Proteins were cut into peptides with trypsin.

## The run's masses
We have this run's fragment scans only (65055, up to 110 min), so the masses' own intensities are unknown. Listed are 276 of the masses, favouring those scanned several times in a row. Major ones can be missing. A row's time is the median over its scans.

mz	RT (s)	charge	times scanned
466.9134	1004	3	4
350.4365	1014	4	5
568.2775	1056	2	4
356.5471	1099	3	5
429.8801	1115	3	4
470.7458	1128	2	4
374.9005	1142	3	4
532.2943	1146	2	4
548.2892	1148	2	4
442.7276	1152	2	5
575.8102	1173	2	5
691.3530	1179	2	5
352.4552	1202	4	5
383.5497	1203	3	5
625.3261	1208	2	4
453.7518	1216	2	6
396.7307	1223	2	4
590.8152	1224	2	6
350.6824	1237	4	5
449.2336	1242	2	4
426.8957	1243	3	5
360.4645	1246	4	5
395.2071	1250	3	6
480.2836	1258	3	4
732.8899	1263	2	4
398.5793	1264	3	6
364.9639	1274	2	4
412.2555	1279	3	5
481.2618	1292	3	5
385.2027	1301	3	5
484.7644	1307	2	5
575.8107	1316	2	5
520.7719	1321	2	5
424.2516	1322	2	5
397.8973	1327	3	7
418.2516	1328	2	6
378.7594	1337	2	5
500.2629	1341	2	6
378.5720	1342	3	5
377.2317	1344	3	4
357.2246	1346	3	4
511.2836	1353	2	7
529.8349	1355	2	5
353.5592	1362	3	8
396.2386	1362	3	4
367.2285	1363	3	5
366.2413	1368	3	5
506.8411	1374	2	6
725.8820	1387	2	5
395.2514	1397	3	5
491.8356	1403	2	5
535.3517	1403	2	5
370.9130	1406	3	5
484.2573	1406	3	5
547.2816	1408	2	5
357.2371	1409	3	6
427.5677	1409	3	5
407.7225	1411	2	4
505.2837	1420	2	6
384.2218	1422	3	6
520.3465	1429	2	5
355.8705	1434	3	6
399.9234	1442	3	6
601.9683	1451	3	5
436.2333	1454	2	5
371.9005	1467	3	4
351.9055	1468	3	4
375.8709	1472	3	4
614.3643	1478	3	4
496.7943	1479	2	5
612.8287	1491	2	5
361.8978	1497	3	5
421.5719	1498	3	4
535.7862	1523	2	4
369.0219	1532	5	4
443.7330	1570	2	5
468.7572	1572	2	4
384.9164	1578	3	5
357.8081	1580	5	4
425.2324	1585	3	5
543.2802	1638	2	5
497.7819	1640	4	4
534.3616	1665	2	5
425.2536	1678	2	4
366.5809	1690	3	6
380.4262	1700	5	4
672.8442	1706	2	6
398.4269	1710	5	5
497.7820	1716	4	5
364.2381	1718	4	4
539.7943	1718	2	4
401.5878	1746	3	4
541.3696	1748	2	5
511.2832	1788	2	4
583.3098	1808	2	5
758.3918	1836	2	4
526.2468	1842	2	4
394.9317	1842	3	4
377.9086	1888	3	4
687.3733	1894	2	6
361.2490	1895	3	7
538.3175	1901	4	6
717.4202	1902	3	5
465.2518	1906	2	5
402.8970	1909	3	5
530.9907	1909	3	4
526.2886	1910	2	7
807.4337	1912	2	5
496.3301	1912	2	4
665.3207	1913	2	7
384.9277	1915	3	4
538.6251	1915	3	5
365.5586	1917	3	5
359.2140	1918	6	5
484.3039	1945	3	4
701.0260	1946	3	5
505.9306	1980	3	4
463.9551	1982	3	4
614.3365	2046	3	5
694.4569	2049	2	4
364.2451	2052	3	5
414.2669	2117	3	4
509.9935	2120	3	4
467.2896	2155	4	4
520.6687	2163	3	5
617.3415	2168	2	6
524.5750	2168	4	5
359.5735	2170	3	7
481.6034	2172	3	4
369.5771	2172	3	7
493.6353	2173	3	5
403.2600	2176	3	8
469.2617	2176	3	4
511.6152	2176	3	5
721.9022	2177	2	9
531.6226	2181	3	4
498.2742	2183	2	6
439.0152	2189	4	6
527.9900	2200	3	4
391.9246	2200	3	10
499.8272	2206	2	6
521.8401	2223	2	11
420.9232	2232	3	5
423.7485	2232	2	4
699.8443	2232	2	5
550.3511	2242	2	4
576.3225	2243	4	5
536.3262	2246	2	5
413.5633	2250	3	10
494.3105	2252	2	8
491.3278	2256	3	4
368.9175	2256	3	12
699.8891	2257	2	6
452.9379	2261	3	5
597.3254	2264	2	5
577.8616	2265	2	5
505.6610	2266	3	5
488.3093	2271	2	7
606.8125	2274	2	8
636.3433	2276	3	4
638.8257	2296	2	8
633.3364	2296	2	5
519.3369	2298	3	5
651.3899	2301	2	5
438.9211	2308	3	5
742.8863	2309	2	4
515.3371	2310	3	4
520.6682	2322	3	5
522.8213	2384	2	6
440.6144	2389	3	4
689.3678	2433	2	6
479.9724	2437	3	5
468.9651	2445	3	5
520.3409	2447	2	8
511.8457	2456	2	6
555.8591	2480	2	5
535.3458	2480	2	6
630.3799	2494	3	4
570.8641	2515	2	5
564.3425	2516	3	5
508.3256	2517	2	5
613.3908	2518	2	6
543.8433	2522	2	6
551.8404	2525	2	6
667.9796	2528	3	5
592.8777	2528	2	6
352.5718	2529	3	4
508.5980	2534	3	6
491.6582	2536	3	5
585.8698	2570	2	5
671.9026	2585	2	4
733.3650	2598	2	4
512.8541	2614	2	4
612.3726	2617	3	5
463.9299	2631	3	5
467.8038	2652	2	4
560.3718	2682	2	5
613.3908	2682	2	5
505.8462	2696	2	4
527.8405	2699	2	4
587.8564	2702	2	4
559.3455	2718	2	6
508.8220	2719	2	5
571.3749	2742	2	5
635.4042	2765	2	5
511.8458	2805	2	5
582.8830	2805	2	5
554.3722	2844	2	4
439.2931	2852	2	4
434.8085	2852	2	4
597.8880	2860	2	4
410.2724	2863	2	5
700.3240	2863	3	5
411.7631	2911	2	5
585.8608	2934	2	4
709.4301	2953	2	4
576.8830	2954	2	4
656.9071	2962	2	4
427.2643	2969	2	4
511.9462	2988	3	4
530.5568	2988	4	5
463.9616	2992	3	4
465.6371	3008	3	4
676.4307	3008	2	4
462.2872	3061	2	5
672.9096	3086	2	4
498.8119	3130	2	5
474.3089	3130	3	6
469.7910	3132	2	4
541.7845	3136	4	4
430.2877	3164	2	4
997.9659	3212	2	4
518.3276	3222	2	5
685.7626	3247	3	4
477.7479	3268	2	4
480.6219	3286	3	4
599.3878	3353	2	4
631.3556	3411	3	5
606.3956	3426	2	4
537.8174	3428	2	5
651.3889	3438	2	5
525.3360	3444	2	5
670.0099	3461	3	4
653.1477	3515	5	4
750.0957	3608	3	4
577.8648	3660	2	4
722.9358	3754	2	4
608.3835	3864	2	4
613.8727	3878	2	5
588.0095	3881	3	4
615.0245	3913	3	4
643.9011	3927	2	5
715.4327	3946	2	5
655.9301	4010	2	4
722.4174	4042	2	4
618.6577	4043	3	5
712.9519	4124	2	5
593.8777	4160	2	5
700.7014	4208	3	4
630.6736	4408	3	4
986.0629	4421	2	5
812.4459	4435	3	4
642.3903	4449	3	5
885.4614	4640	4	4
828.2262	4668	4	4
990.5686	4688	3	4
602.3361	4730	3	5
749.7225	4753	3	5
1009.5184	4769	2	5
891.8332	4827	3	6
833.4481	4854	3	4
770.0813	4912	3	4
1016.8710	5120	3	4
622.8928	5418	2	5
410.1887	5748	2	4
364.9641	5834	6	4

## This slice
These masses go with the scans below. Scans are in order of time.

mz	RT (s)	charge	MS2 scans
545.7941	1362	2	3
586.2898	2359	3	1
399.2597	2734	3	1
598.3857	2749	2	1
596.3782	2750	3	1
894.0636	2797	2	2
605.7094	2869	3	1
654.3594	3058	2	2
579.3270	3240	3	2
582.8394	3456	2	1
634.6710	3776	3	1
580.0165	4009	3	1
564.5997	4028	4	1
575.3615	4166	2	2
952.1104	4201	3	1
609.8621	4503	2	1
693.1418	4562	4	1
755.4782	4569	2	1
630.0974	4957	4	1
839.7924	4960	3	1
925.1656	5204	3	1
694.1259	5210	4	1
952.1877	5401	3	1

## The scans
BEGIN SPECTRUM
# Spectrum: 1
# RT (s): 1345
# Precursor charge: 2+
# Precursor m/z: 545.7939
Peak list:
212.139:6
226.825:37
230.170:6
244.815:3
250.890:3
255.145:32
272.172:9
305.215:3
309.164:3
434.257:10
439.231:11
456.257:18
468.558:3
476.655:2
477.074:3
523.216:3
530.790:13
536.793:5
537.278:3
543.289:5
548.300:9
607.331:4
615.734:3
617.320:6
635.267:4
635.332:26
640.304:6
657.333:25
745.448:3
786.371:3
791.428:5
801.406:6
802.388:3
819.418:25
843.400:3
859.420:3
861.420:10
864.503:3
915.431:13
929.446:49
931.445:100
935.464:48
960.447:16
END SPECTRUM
Assignment: (tmtpro)-ENSPSPR - 98%
Fragment ions: y2-NH3 (255.145), b3 (635.332), y6 (657.333), b5 (819.418), y4 (456.257), y4-NH3 (439.231), b1 (434.257), y2 (272.172), b2 (548.300), y6-NH3 (640.304), b3-H2O (617.320), b5-H2O (801.406), precursor-H2O++ (536.793), y5 (543.289), precursor-NH3++ (537.278), intact tag (305.215), b5-NH3 (802.388)

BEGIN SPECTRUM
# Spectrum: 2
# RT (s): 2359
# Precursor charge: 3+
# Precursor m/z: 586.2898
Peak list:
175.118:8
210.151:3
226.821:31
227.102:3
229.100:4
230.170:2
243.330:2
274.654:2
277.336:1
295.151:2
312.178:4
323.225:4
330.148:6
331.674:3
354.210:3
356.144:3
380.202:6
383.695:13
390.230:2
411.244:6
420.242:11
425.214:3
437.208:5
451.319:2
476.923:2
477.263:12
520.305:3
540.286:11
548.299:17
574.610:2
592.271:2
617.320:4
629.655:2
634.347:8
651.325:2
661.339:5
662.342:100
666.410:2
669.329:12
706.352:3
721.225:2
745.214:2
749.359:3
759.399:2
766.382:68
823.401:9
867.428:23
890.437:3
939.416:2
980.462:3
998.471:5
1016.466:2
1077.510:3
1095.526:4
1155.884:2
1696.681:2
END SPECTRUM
Assignment: (tmtpro)-N(deam)GANPMTPEEVHR - 99%
Fragment ions: b4 (662.342), y6 (766.382), y7 (867.428), b3 (548.299), y6++ (383.695), b2 (477.263), y5 (669.329), y4 (540.286), b1 (420.242), y1 (175.118), a4 (634.347), int PMT (330.148), y3 (411.244), y8 (998.471), int PM (229.100), y9 (1095.526), y2 (312.178), a3 (520.305), b6 (890.437), y7-H2O++ (425.214), int PE (227.102), y9-H2O (1077.510), y6-NH3 (749.359), y8-H2O (980.462), int PEE (356.144), y5-H2O (651.325), y2-NH3 (295.151), int PEEVH (592.271), b5 (759.399)

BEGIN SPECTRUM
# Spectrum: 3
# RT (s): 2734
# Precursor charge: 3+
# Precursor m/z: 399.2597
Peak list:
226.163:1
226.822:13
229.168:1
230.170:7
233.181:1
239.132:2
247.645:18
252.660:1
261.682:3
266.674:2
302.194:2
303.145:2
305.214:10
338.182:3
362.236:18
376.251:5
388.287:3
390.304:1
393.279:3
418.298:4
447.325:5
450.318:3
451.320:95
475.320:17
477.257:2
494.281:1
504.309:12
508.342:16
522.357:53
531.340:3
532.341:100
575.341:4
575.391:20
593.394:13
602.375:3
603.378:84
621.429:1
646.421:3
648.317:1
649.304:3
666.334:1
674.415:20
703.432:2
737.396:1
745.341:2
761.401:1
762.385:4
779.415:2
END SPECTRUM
Assignment: (tmtpro)-GLGAAAK(tmtpro) - 99%
Fragment ions: b3 (532.341), y1 (451.320), b4 (603.378), y2 (522.357), b5 (674.415), b1 (362.236), b2 (475.320), y3 (593.394), intact tag (305.214), a2 (447.325), y4-H2O (646.421), y2++ (261.682), y1++ (226.163)

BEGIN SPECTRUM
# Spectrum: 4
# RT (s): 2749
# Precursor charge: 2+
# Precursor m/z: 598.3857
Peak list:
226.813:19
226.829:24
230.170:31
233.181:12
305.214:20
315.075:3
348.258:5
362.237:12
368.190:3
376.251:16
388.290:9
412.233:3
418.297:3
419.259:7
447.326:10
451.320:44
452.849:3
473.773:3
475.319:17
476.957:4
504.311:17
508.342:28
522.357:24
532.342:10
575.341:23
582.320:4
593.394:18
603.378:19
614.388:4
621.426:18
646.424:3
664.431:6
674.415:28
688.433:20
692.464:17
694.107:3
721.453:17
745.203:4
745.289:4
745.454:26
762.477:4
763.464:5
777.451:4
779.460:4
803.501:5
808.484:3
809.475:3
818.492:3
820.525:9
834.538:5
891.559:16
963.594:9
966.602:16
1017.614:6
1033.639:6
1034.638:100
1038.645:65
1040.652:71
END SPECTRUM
Same neutral mass as scan 3, in a different charge state and at about the same time. The peaks in common include scan 3's b1, b2, b3, b4, b5, y1, y2 and y3.
Assignment: (tmtpro)-GLGAAAK(tmtpro) - 99%
Fragment ions: y1 (451.320), b5 (674.415), b6 (745.454), y2 (522.357), intact tag (305.214), b4 (603.378), y3 (593.394), y5 (721.453), b2 (475.319), b1 (362.237), a2 (447.326), b3 (532.342), y4 (664.431), y6 (834.538), y4-H2O (646.424)

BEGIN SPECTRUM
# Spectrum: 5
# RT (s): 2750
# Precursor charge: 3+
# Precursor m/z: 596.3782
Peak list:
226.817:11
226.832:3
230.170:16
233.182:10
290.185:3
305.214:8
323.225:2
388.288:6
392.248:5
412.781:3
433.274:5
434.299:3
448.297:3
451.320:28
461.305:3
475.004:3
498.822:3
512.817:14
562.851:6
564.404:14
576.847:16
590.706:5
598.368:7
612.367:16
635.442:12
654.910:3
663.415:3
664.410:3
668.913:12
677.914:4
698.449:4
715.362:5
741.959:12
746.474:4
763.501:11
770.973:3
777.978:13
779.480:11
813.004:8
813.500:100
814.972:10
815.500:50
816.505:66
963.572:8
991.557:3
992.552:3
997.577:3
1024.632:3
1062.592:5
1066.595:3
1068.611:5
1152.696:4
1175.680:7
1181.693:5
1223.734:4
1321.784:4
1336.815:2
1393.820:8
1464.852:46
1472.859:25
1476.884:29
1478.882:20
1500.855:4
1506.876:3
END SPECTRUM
Assignment: (tmtpro)-SK(tmtpro)AEQALK(tmtpro) - 99%
Fragment ions: y1 (451.320), b6++ (612.367), b5++ (576.847), b4++ (512.817), y2 (564.404), y3 (635.442), b7++ (668.913), y4 (763.501), y6 (963.572), intact tag (305.214), b1 (392.248), precursor-NH3+++ (590.706), y7++ (698.449), b6 (1223.734), b5 (1152.696), y4-NH3 (746.474), b3++ (448.297), b4 (1024.632), b2++ (412.781), y1-NH3 (434.299), b7 (1336.815)

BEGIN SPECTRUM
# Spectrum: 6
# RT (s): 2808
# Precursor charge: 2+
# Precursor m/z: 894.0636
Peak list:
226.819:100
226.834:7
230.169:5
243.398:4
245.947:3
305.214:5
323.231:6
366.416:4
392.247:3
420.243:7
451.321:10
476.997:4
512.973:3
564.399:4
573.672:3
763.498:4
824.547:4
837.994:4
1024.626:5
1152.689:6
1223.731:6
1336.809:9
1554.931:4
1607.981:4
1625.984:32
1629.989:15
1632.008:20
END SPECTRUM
Same neutral mass as scan 5, at another charge. The peaks in common include scan 5's b1, b4, b5, b6, b7, y1, y2 and y4.
Assignment: (tmtpro)-SK(tmtpro)AEQALK(tmtpro) - 99%
Fragment ions: y1 (451.321), b7 (1336.809), b6 (1223.731), b5 (1152.689), b4 (1024.626), intact tag (305.214), y2 (564.399), y4 (763.498), b2 (824.547), b1 (392.247)

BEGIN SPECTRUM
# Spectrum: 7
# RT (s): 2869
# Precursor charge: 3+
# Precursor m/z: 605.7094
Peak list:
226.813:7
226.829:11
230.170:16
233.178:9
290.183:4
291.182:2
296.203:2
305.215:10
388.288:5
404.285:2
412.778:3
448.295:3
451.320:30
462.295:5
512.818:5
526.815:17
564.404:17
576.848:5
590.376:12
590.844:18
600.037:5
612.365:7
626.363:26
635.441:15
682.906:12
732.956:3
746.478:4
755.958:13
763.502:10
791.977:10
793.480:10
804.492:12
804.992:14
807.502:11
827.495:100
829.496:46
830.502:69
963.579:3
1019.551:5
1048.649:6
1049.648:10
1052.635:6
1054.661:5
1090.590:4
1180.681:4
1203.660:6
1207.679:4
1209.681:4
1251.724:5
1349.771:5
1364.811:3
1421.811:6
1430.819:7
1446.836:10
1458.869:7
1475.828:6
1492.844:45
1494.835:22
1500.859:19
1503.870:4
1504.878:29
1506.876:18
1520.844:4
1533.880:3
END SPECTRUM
Compared with scan 5, this peptide measures about 27.99 Da heavier. The peaks in common include scan 5's y1, y2, y3, y4 and y6. Shifted by that mass, divided by the ion's charge: scan 5's b3++ to 462.295, b4++ to 526.815, b5 to 1180.681, b5++ to 590.844, b6 to 1251.724.
Assignment: (tmtpro)-S(fo)K(tmtpro)AEQALK(tmtpro) - 90%
Fragment ions: y1 (451.320), b6++ (626.363), b5++ (590.844), b4++ (526.815), y2 (564.404), y3 (635.441), b7++ (682.906), intact tag (305.215), y4 (763.502), b6 (1251.724), b3++ (462.295), precursor-NH3+++ (600.037), b5 (1180.681), y4-NH3 (746.478), y6 (963.579), b7 (1364.811)

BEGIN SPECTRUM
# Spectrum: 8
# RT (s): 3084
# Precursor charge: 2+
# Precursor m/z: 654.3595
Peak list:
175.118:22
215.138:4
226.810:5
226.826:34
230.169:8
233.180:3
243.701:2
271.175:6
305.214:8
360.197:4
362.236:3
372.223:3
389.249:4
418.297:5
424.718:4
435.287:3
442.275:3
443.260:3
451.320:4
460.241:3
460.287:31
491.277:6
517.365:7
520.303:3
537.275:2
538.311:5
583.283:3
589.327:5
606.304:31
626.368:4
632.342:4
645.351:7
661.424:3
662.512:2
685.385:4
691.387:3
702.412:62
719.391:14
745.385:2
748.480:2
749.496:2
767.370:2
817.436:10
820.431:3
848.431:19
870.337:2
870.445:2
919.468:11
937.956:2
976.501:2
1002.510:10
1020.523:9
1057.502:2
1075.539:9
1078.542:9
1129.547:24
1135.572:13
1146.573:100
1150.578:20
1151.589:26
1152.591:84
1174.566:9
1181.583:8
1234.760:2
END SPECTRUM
Assignment: (tmtpro)-GEDLEATIR - 99%
Fragment ions: y6 (702.412), b3 (606.304), y4 (460.287), y1 (175.118), b5 (848.431), b4 (719.391), b6 (919.468), y7 (817.436), b7-H2O (1002.510), b7 (1020.523), intact tag (305.214), precursor-H2O++ (645.351), b2 (491.277), y2-NH3 (271.175), y5 (589.327), y3 (389.249), y6-NH3 (685.385), a5 (820.431), b1 (362.236), y3-NH3 (372.223), y4-NH3 (443.260), y4-H2O (442.275)

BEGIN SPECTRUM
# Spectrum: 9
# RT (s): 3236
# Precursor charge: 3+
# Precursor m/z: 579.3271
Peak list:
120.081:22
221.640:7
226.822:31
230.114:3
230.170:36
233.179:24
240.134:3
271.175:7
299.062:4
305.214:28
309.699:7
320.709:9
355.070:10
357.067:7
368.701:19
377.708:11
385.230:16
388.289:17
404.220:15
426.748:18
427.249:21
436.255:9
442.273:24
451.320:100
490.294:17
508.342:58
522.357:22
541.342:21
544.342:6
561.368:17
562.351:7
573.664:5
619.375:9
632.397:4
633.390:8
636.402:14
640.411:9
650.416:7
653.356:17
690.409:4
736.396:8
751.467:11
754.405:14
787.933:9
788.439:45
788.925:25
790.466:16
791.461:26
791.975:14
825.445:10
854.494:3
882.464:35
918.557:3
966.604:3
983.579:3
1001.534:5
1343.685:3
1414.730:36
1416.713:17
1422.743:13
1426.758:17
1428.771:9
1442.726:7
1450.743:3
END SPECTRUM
Assignment: (tmtpro)-GQYTAGFAQGK(tmtpro) - 99%
Fragment ions: y1 (451.320), y2 (508.342), b6 (882.464), intact tag (305.214), imm F (120.081), b3 (653.356), b2 (490.294), y3 (636.402), b4 (754.405), b5 (825.445), y3-NH3 (619.375), b4-H2O (736.396), y4-NH3 (690.409), int TAG (230.114)
Likely also present: (tmtpro)-HVVETLTQAK(tmtpro) [z=3] - y2 (522.357), b2 (541.342), b3 (640.411), y3 (650.416), y4 (751.467), b6 (983.579)

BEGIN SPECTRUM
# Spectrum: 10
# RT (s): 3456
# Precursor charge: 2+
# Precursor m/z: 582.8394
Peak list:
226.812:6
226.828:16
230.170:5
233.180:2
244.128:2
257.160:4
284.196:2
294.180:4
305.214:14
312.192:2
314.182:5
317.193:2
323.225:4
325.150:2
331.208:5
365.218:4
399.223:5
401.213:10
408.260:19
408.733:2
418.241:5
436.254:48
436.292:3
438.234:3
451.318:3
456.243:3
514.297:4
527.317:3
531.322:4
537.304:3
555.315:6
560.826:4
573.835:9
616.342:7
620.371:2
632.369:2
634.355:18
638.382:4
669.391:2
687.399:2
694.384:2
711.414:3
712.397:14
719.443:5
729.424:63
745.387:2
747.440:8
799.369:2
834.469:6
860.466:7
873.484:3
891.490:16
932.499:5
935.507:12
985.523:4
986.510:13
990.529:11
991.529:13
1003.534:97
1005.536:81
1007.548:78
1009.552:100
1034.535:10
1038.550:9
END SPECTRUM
Assignment: (tmtpro)-MPTISGVR - 99%
Fragment ions: y7 (729.424), b1 (436.254), a1 (408.260), b3 (634.355), b6 (891.490), intact tag (305.214), y7-NH3 (712.397), y4-NH3 (401.213), precursor-H2O++ (573.835), b4 (747.440), b3-H2O (616.342), b5 (834.469), int PTISGV (555.315), y3 (331.208), y4 (418.241), a4 (719.443), int PTIS (399.223), y3-NH3 (314.182), int PTI-H2O (294.180), y2-NH3 (257.160), y5 (531.322), y7++ (365.218), y5-NH3 (514.297), b6-H2O (873.484), y7-H2O (711.414), int PTISG (456.243), int PTI (312.192), y6 (632.369), int SGV (244.128)

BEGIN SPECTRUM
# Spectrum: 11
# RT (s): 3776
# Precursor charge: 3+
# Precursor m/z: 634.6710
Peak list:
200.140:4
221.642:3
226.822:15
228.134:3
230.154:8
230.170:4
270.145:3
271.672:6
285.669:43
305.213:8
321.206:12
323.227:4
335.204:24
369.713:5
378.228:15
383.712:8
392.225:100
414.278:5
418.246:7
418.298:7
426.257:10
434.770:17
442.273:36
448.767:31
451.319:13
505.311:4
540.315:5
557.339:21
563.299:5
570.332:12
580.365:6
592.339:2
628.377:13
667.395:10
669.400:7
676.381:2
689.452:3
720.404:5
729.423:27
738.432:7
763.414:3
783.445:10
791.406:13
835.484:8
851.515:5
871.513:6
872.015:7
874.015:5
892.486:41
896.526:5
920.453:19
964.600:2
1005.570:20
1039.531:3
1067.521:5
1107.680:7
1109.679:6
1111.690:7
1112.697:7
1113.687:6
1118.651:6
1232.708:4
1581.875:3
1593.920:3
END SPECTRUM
Assignment: (tmtpro)-EELDEFPASEK(tmtpro) - 90%
Fragment ions: b5 (920.453), y1 (451.319), b4 (791.406), y3 (667.395), y5 (835.484), intact tag (305.213), y4 (738.432), y5++ (418.246), y2 (580.365), b6 (1067.521), b2 (563.299), a4 (763.414), a6 (1039.531), b3 (676.381)
Likely also present: (tmtpro)-HQVNILYTAPTAIR [z=3] - y5 (557.339), b2 (570.332), y6 (628.377), b3 (669.400), y7 (729.423), b4 (783.445), y8 (892.486), b5 (896.526), y9 (1005.570), y10 (1118.651)

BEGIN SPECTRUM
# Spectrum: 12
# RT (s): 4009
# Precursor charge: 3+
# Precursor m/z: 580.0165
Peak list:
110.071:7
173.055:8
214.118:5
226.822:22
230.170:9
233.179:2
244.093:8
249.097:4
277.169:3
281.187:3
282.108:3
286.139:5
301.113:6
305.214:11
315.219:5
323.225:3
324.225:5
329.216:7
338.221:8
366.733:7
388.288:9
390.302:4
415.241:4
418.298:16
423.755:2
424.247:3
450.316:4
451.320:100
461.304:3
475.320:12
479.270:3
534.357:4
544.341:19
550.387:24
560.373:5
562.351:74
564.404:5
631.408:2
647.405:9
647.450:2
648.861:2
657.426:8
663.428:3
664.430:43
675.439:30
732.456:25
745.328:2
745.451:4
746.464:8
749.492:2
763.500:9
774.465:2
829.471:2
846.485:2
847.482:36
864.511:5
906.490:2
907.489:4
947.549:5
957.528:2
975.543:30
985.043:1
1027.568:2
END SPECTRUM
Assignment: (tmtpro)-LGSLGDQVNVK(tmtpro) - 99%
Fragment ions: y1 (451.320), b3 (562.351), y3 (664.430), b6 (847.482), b4 (675.439), b7 (975.543), b5 (732.456), y2 (550.387), b3-H2O (544.341), b1 (418.298), b2 (475.320), intact tag (305.214), y3-NH3 (647.405), y4 (763.500), b4-H2O (657.426), int GD (173.055), int DQ (244.093), int GDQ (301.113), a7 (947.549), int LGD (286.139), int VN (214.118), a3 (534.357), a1 (390.302), b6-H2O (829.471), b7-H2O (957.528)

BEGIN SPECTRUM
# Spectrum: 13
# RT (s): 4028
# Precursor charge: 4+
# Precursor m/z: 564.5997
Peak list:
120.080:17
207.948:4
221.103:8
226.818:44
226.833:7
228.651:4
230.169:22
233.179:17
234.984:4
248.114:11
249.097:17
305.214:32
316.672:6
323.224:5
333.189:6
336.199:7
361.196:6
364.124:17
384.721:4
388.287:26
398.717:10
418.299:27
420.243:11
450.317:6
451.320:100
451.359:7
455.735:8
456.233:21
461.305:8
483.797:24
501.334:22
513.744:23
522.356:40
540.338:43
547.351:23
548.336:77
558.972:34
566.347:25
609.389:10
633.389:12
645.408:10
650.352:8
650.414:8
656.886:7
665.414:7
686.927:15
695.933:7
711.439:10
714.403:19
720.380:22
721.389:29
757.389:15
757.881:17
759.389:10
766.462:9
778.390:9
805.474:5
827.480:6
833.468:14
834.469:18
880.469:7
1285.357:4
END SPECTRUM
Assignment: (tmtpro)-DK(tmtpro)NIPLTVTVDK(tmtpro) - 99%
Fragment ions: y1 (451.320), y2-H2O (548.336), b4++ (540.338), intact tag (305.214), y2 (566.347), b3++ (483.797), b7-H2O++ (686.927), b1 (420.243), b6++ (645.408), y4 (766.462), b7++ (695.933), y3 (665.414)

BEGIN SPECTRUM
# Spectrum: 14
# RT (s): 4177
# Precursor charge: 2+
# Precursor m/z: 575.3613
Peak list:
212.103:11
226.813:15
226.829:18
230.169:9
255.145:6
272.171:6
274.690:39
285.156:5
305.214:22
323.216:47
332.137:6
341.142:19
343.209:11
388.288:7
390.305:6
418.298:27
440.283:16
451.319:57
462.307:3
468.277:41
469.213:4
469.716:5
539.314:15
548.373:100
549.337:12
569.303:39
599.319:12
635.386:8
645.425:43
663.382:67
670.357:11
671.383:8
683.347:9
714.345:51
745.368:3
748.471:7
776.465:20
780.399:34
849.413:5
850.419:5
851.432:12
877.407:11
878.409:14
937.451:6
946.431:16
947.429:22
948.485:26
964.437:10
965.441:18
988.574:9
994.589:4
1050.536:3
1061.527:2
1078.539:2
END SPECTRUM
Assignment: no confident match

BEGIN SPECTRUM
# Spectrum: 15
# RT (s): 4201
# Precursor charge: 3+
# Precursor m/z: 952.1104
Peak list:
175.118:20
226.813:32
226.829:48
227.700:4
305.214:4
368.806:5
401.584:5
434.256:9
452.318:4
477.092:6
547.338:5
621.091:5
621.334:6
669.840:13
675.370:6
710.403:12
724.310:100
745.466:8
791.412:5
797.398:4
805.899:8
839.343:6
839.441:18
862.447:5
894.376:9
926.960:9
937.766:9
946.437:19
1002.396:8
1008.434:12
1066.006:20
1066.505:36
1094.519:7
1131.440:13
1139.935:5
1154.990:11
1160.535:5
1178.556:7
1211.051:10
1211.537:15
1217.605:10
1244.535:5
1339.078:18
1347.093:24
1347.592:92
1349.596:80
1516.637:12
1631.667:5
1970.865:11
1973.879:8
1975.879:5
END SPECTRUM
Assignment: (tmtpro)-ELYEVERDGNTIEYDGMTMER - 99%
Fragment ions: y6 (724.310), b15++ iso1 (1066.505), b15++ (1066.006), y1 (175.118), precursor-NH3+++ (946.437), b4 (839.441), y9 (1131.440), b8++ (669.840), y17++ (1008.434), y13 (1516.637), b3 (710.403), b1 (434.256), b13++ (926.960), y15++ (894.376), y8 (1002.396), b11++ (805.899), b16++ (1094.519), y7 (839.343), b12++ (862.447), b2 (547.338), y10 (1244.535), y14 (1631.667), intact tag (305.214)

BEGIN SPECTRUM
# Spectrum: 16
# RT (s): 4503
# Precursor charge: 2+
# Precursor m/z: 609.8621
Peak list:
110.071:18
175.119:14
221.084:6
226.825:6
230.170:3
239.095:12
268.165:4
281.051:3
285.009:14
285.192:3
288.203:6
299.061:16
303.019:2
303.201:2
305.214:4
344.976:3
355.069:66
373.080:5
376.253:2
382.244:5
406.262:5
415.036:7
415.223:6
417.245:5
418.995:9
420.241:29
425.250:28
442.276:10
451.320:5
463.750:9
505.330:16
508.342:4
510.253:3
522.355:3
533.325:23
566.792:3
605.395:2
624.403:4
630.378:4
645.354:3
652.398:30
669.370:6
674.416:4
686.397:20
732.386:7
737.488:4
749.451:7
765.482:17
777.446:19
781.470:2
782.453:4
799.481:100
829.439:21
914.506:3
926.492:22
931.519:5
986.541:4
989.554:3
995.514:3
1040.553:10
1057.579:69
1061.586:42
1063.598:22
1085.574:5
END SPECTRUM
Assignment: (tmtpro)-DIPFPGLR - 99%
Fragment ions: y7 (799.481), b1 (420.241), y4-NH3 (425.250), b2 (533.325), y6 (686.397), b4 (777.446), a2 (505.330), y1 (175.119), y4 (442.276), a4 (749.451), y2 (288.203), y6-NH3 (669.370), b6 (931.519), b3 (630.378), intact tag (305.214), y7-NH3 (782.453), int PGL (268.165)

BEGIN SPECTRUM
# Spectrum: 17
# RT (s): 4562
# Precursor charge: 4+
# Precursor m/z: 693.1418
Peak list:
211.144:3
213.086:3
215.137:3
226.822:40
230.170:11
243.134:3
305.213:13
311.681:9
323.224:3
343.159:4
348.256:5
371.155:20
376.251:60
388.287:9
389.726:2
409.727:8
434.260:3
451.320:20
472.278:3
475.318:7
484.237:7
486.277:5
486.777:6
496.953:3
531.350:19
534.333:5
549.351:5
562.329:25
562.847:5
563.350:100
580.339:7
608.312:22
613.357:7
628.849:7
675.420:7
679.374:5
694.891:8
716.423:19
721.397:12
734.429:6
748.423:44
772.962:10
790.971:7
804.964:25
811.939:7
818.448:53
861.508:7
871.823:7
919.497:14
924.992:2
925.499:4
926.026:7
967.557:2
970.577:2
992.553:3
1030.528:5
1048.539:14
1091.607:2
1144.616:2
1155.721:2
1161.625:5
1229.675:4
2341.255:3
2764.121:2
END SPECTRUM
Assignment: (tmtpro)-GLM(ox)AK(tmtpro)PSGEIIETPITANFR - 90%
Fragment ions: b5++ (563.350), y7 (818.448), b9++ (748.423), b10++ (804.964), y5 (608.312), int PSGE (371.155), y8 (919.497), y9 (1048.539), intact tag (305.213), y6 (721.397), y7++ (409.727), b11++ (861.508), b12++ (926.026), b2 (475.318), y11-H2O++ (628.849), int PSGEI (484.237), y10 (1161.625), y9-H2O (1030.528), int IT (215.137), int PI (211.144), int EI (243.134)

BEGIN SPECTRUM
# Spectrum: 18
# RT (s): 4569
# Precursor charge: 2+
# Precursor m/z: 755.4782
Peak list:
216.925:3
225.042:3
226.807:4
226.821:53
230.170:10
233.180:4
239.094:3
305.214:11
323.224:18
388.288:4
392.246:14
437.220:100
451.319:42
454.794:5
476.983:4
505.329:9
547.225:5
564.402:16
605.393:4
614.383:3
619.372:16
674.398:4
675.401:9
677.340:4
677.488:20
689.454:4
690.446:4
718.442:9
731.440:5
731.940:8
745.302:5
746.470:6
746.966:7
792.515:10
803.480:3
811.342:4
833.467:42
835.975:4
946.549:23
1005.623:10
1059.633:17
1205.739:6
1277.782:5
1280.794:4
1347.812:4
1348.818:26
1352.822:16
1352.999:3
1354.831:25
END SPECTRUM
Assignment: (tmtpro)-SLNVDILK(tmtpro) - 99%
Fragment ions: b5 (833.467), y1 (451.319), b6 (946.549), y3 (677.488), b7 (1059.633), y2 (564.402), b3 (619.372), b1 (392.246), intact tag (305.214), y4 (792.515), y6 (1005.623), b4 (718.442), b2 (505.329), precursor-NH3++ (746.966), precursor-H2O++ (746.470), a4 (690.446)

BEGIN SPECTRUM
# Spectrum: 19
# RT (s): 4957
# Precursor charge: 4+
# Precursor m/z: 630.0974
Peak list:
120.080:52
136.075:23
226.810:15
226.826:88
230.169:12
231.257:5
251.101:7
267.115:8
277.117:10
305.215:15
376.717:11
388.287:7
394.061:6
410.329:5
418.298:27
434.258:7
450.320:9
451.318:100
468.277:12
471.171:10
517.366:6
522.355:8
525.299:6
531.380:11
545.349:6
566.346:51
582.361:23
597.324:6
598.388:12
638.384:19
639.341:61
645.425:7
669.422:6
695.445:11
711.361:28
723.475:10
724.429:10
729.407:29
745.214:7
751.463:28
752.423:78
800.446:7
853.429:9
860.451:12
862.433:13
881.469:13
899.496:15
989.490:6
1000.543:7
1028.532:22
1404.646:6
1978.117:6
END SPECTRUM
Assignment: (tmtpro)-EYGGLGFSALAHSEVIMK(tmtpro) - 99%
Fragment ions: y1 (451.318), imm F (120.080), b4 (711.361), imm Y (136.075), y2 (582.361), b7 (1028.532), intact tag (305.215), b14++ (862.433), b6 (881.469), y10+++ (468.277), y3 (695.445), b14-H2O++ (853.429), b1 (434.258), a7 (1000.543), b2 (597.324)

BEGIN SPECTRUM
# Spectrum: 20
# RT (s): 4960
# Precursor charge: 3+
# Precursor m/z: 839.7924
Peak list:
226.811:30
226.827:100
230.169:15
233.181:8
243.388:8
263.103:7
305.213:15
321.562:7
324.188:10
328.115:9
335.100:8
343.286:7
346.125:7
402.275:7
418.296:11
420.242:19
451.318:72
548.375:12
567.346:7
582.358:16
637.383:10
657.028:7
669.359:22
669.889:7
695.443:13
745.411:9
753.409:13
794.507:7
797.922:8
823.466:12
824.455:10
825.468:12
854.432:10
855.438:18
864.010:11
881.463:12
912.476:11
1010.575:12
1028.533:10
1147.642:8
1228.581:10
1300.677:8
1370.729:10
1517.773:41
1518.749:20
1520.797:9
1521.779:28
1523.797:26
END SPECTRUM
Same neutral mass as scan 19, at another charge and at about the same time. The peaks in common include that scan's b6, b7, y1, y2 and y3.
Assignment: (tmtpro)-EYGGLGFSALAHSEVIMK(tmtpro) - 99%
Fragment ions: y1 (451.318), y2 (582.358), intact tag (305.213), y3 (695.443), y6 (1010.575), b6 (881.463), b11 (1370.729), b5 (824.455), b7 (1028.533), y11++ (745.411), y7 (1147.642), b13++ (797.922), y4 (794.507)

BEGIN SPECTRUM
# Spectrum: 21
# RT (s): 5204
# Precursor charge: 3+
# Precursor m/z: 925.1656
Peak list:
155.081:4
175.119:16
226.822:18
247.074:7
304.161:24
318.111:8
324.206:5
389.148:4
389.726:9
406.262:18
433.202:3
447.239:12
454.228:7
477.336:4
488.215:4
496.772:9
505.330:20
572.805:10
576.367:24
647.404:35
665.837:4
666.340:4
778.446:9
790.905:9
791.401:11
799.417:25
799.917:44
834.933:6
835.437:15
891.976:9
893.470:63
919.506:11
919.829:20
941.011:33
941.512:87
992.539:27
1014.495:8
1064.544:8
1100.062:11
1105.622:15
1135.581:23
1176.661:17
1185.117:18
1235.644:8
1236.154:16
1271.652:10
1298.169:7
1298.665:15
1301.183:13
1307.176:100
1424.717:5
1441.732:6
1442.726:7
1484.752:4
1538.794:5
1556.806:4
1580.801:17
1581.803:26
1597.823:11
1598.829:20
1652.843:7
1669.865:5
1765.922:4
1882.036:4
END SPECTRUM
Assignment: (tmtpro)-TVAAMDVLAPGIGEIIGGSQREER - 99%
Fragment ions: b6 (893.470), y15++ iso1 (799.917), b4 (647.404), y18++ (941.011), b7 (992.539), y15-NH3 iso1 (1581.803), y15++ (799.417), b3 (576.367), y2 (304.161), y15 iso1 (1598.829), b2 (505.330), b1 (406.262), b9 (1176.661), y15-NH3 (1580.801), y1 (175.119), b8 (1105.622), y15-NH3++ iso1 (791.401), y15 (1597.823), y10++ (572.805), y15-NH3++ (790.905), b5 (778.446), int AMD (318.111), y9-NH3 (1014.495), int PGIGE (454.228), int MD (247.074), y16++ (834.933), int PG (155.081), y12++ iso1 (666.340), a2 (477.336), int AAMD (389.148), y12++ (665.837), y3 (433.202)

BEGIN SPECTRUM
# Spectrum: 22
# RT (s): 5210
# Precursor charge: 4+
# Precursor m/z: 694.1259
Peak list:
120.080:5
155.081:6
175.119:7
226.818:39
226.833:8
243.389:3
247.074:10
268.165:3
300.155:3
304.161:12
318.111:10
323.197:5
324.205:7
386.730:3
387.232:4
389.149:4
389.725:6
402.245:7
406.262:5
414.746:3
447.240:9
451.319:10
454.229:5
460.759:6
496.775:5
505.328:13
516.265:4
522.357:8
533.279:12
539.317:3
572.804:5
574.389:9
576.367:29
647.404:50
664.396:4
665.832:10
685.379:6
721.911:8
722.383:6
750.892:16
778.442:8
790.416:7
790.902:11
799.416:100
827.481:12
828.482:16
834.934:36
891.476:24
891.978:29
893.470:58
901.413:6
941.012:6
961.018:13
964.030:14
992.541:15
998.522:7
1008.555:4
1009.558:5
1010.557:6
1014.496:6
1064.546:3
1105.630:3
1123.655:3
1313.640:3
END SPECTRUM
The same neutral mass as scan 21, in a different charge state and at about the same time. The peaks in common include scan 21's b8, y1, y2, y10++, y12++, y15++, y16++ and y18++.
Assignment: (tmtpro)-TVAAMDVLAPGIGEIIGGSQREER - 99%
Fragment ions: y15++ (799.416), b6 (893.470), b4 (647.404), y16++ (834.934), y17++ iso1 (891.978), b3 (576.367), y17++ (891.476), y14++ (750.892), b7 (992.541), b2 (505.328), y15+++ (533.279), y2 (304.161), y15-NH3++ (790.902), int MD (247.074), y12++ (665.832), int AMD (318.111), b5 (778.442), y1 (175.119), y15-H2O++ (790.416), y19++ (998.522), y13++ (722.383), y18++ (941.012), y8-NH3 (901.413), y9-NH3 (1014.496), int PG (155.081), int PGIGE (454.229), y10++ (572.804), b1 (406.262), int AAMD (389.149), y9++ (516.265), int PGI (268.165), int IGE (300.155), y12-NH3 (1313.640), b8 (1105.630)

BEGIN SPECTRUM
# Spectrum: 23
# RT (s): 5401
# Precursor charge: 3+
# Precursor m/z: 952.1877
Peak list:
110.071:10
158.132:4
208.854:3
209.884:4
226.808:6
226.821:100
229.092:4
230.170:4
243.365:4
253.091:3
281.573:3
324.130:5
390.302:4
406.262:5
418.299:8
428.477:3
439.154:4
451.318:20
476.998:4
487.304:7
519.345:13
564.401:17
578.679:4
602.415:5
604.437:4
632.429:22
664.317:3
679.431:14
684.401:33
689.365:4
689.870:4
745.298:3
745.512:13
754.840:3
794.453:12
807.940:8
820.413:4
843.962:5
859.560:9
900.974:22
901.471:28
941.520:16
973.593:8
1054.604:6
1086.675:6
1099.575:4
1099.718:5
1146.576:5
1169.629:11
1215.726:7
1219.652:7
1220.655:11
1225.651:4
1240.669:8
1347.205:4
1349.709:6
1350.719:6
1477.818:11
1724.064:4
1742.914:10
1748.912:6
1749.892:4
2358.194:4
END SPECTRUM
Assignment: (tmtpro)-TLILNNLEFDHADIFDDLK(tmtpro) - 99%
Fragment ions: b13++ iso1 (901.471), b13++ (900.974), b3 (632.429), y1 (451.318), y2 (564.401), y5 (941.520), y3 (679.431), b2 (519.345), b4 (745.512), y4 (794.453), y7 (1169.629), b10 (1477.818), imm H (110.071), b5 (859.560), b6 (973.593), b11++ (807.940), y8 (1240.669), b8 (1215.726), b7 (1086.675), y6 (1054.604), int DHA (324.130), b1 (406.262), y9++ iso1 (689.870), int DHAD (439.154), y9++ (689.365), y11++ (820.413), int NN (229.092), a3 (604.437), int DH (253.091)

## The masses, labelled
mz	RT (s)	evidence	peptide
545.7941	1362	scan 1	(tmtpro)-ENSPSPR
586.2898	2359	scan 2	(tmtpro)-N(deam)GANPMTPEEVHR
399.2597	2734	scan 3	(tmtpro)-GLGAAAK(tmtpro)
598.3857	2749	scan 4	(tmtpro)-GLGAAAK(tmtpro)
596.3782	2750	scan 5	(tmtpro)-SK(tmtpro)AEQALK(tmtpro)
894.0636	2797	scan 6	(tmtpro)-SK(tmtpro)AEQALK(tmtpro)
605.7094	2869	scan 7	(tmtpro)-S(fo)K(tmtpro)AEQALK(tmtpro)
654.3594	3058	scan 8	(tmtpro)-GEDLEATIR
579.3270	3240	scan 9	(tmtpro)-GQYTAGFAQGK(tmtpro)
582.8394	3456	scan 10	(tmtpro)-MPTISGVR
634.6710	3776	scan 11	(tmtpro)-EELDEFPASEK(tmtpro)
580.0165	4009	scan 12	(tmtpro)-LGSLGDQVNVK(tmtpro)
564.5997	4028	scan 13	(tmtpro)-DK(tmtpro)NIPLTVTVDK(tmtpro)
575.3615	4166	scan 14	unassigned
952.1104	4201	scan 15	(tmtpro)-ELYEVERDGNTIEYDGMTMER
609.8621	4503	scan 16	(tmtpro)-DIPFPGLR
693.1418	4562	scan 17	(tmtpro)-GLM(ox)AK(tmtpro)PSGEIIETPITANFR
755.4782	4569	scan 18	(tmtpro)-SLNVDILK(tmtpro)
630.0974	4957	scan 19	(tmtpro)-EYGGLGFSALAHSEVIMK(tmtpro)
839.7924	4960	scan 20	(tmtpro)-EYGGLGFSALAHSEVIMK(tmtpro)
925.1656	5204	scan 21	(tmtpro)-TVAAMDVLAPGIGEIIGGSQREER
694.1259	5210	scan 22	(tmtpro)-TVAAMDVLAPGIGEIIGGSQREER
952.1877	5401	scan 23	(tmtpro)-TLILNNLEFDHADIFDDLK(tmtpro)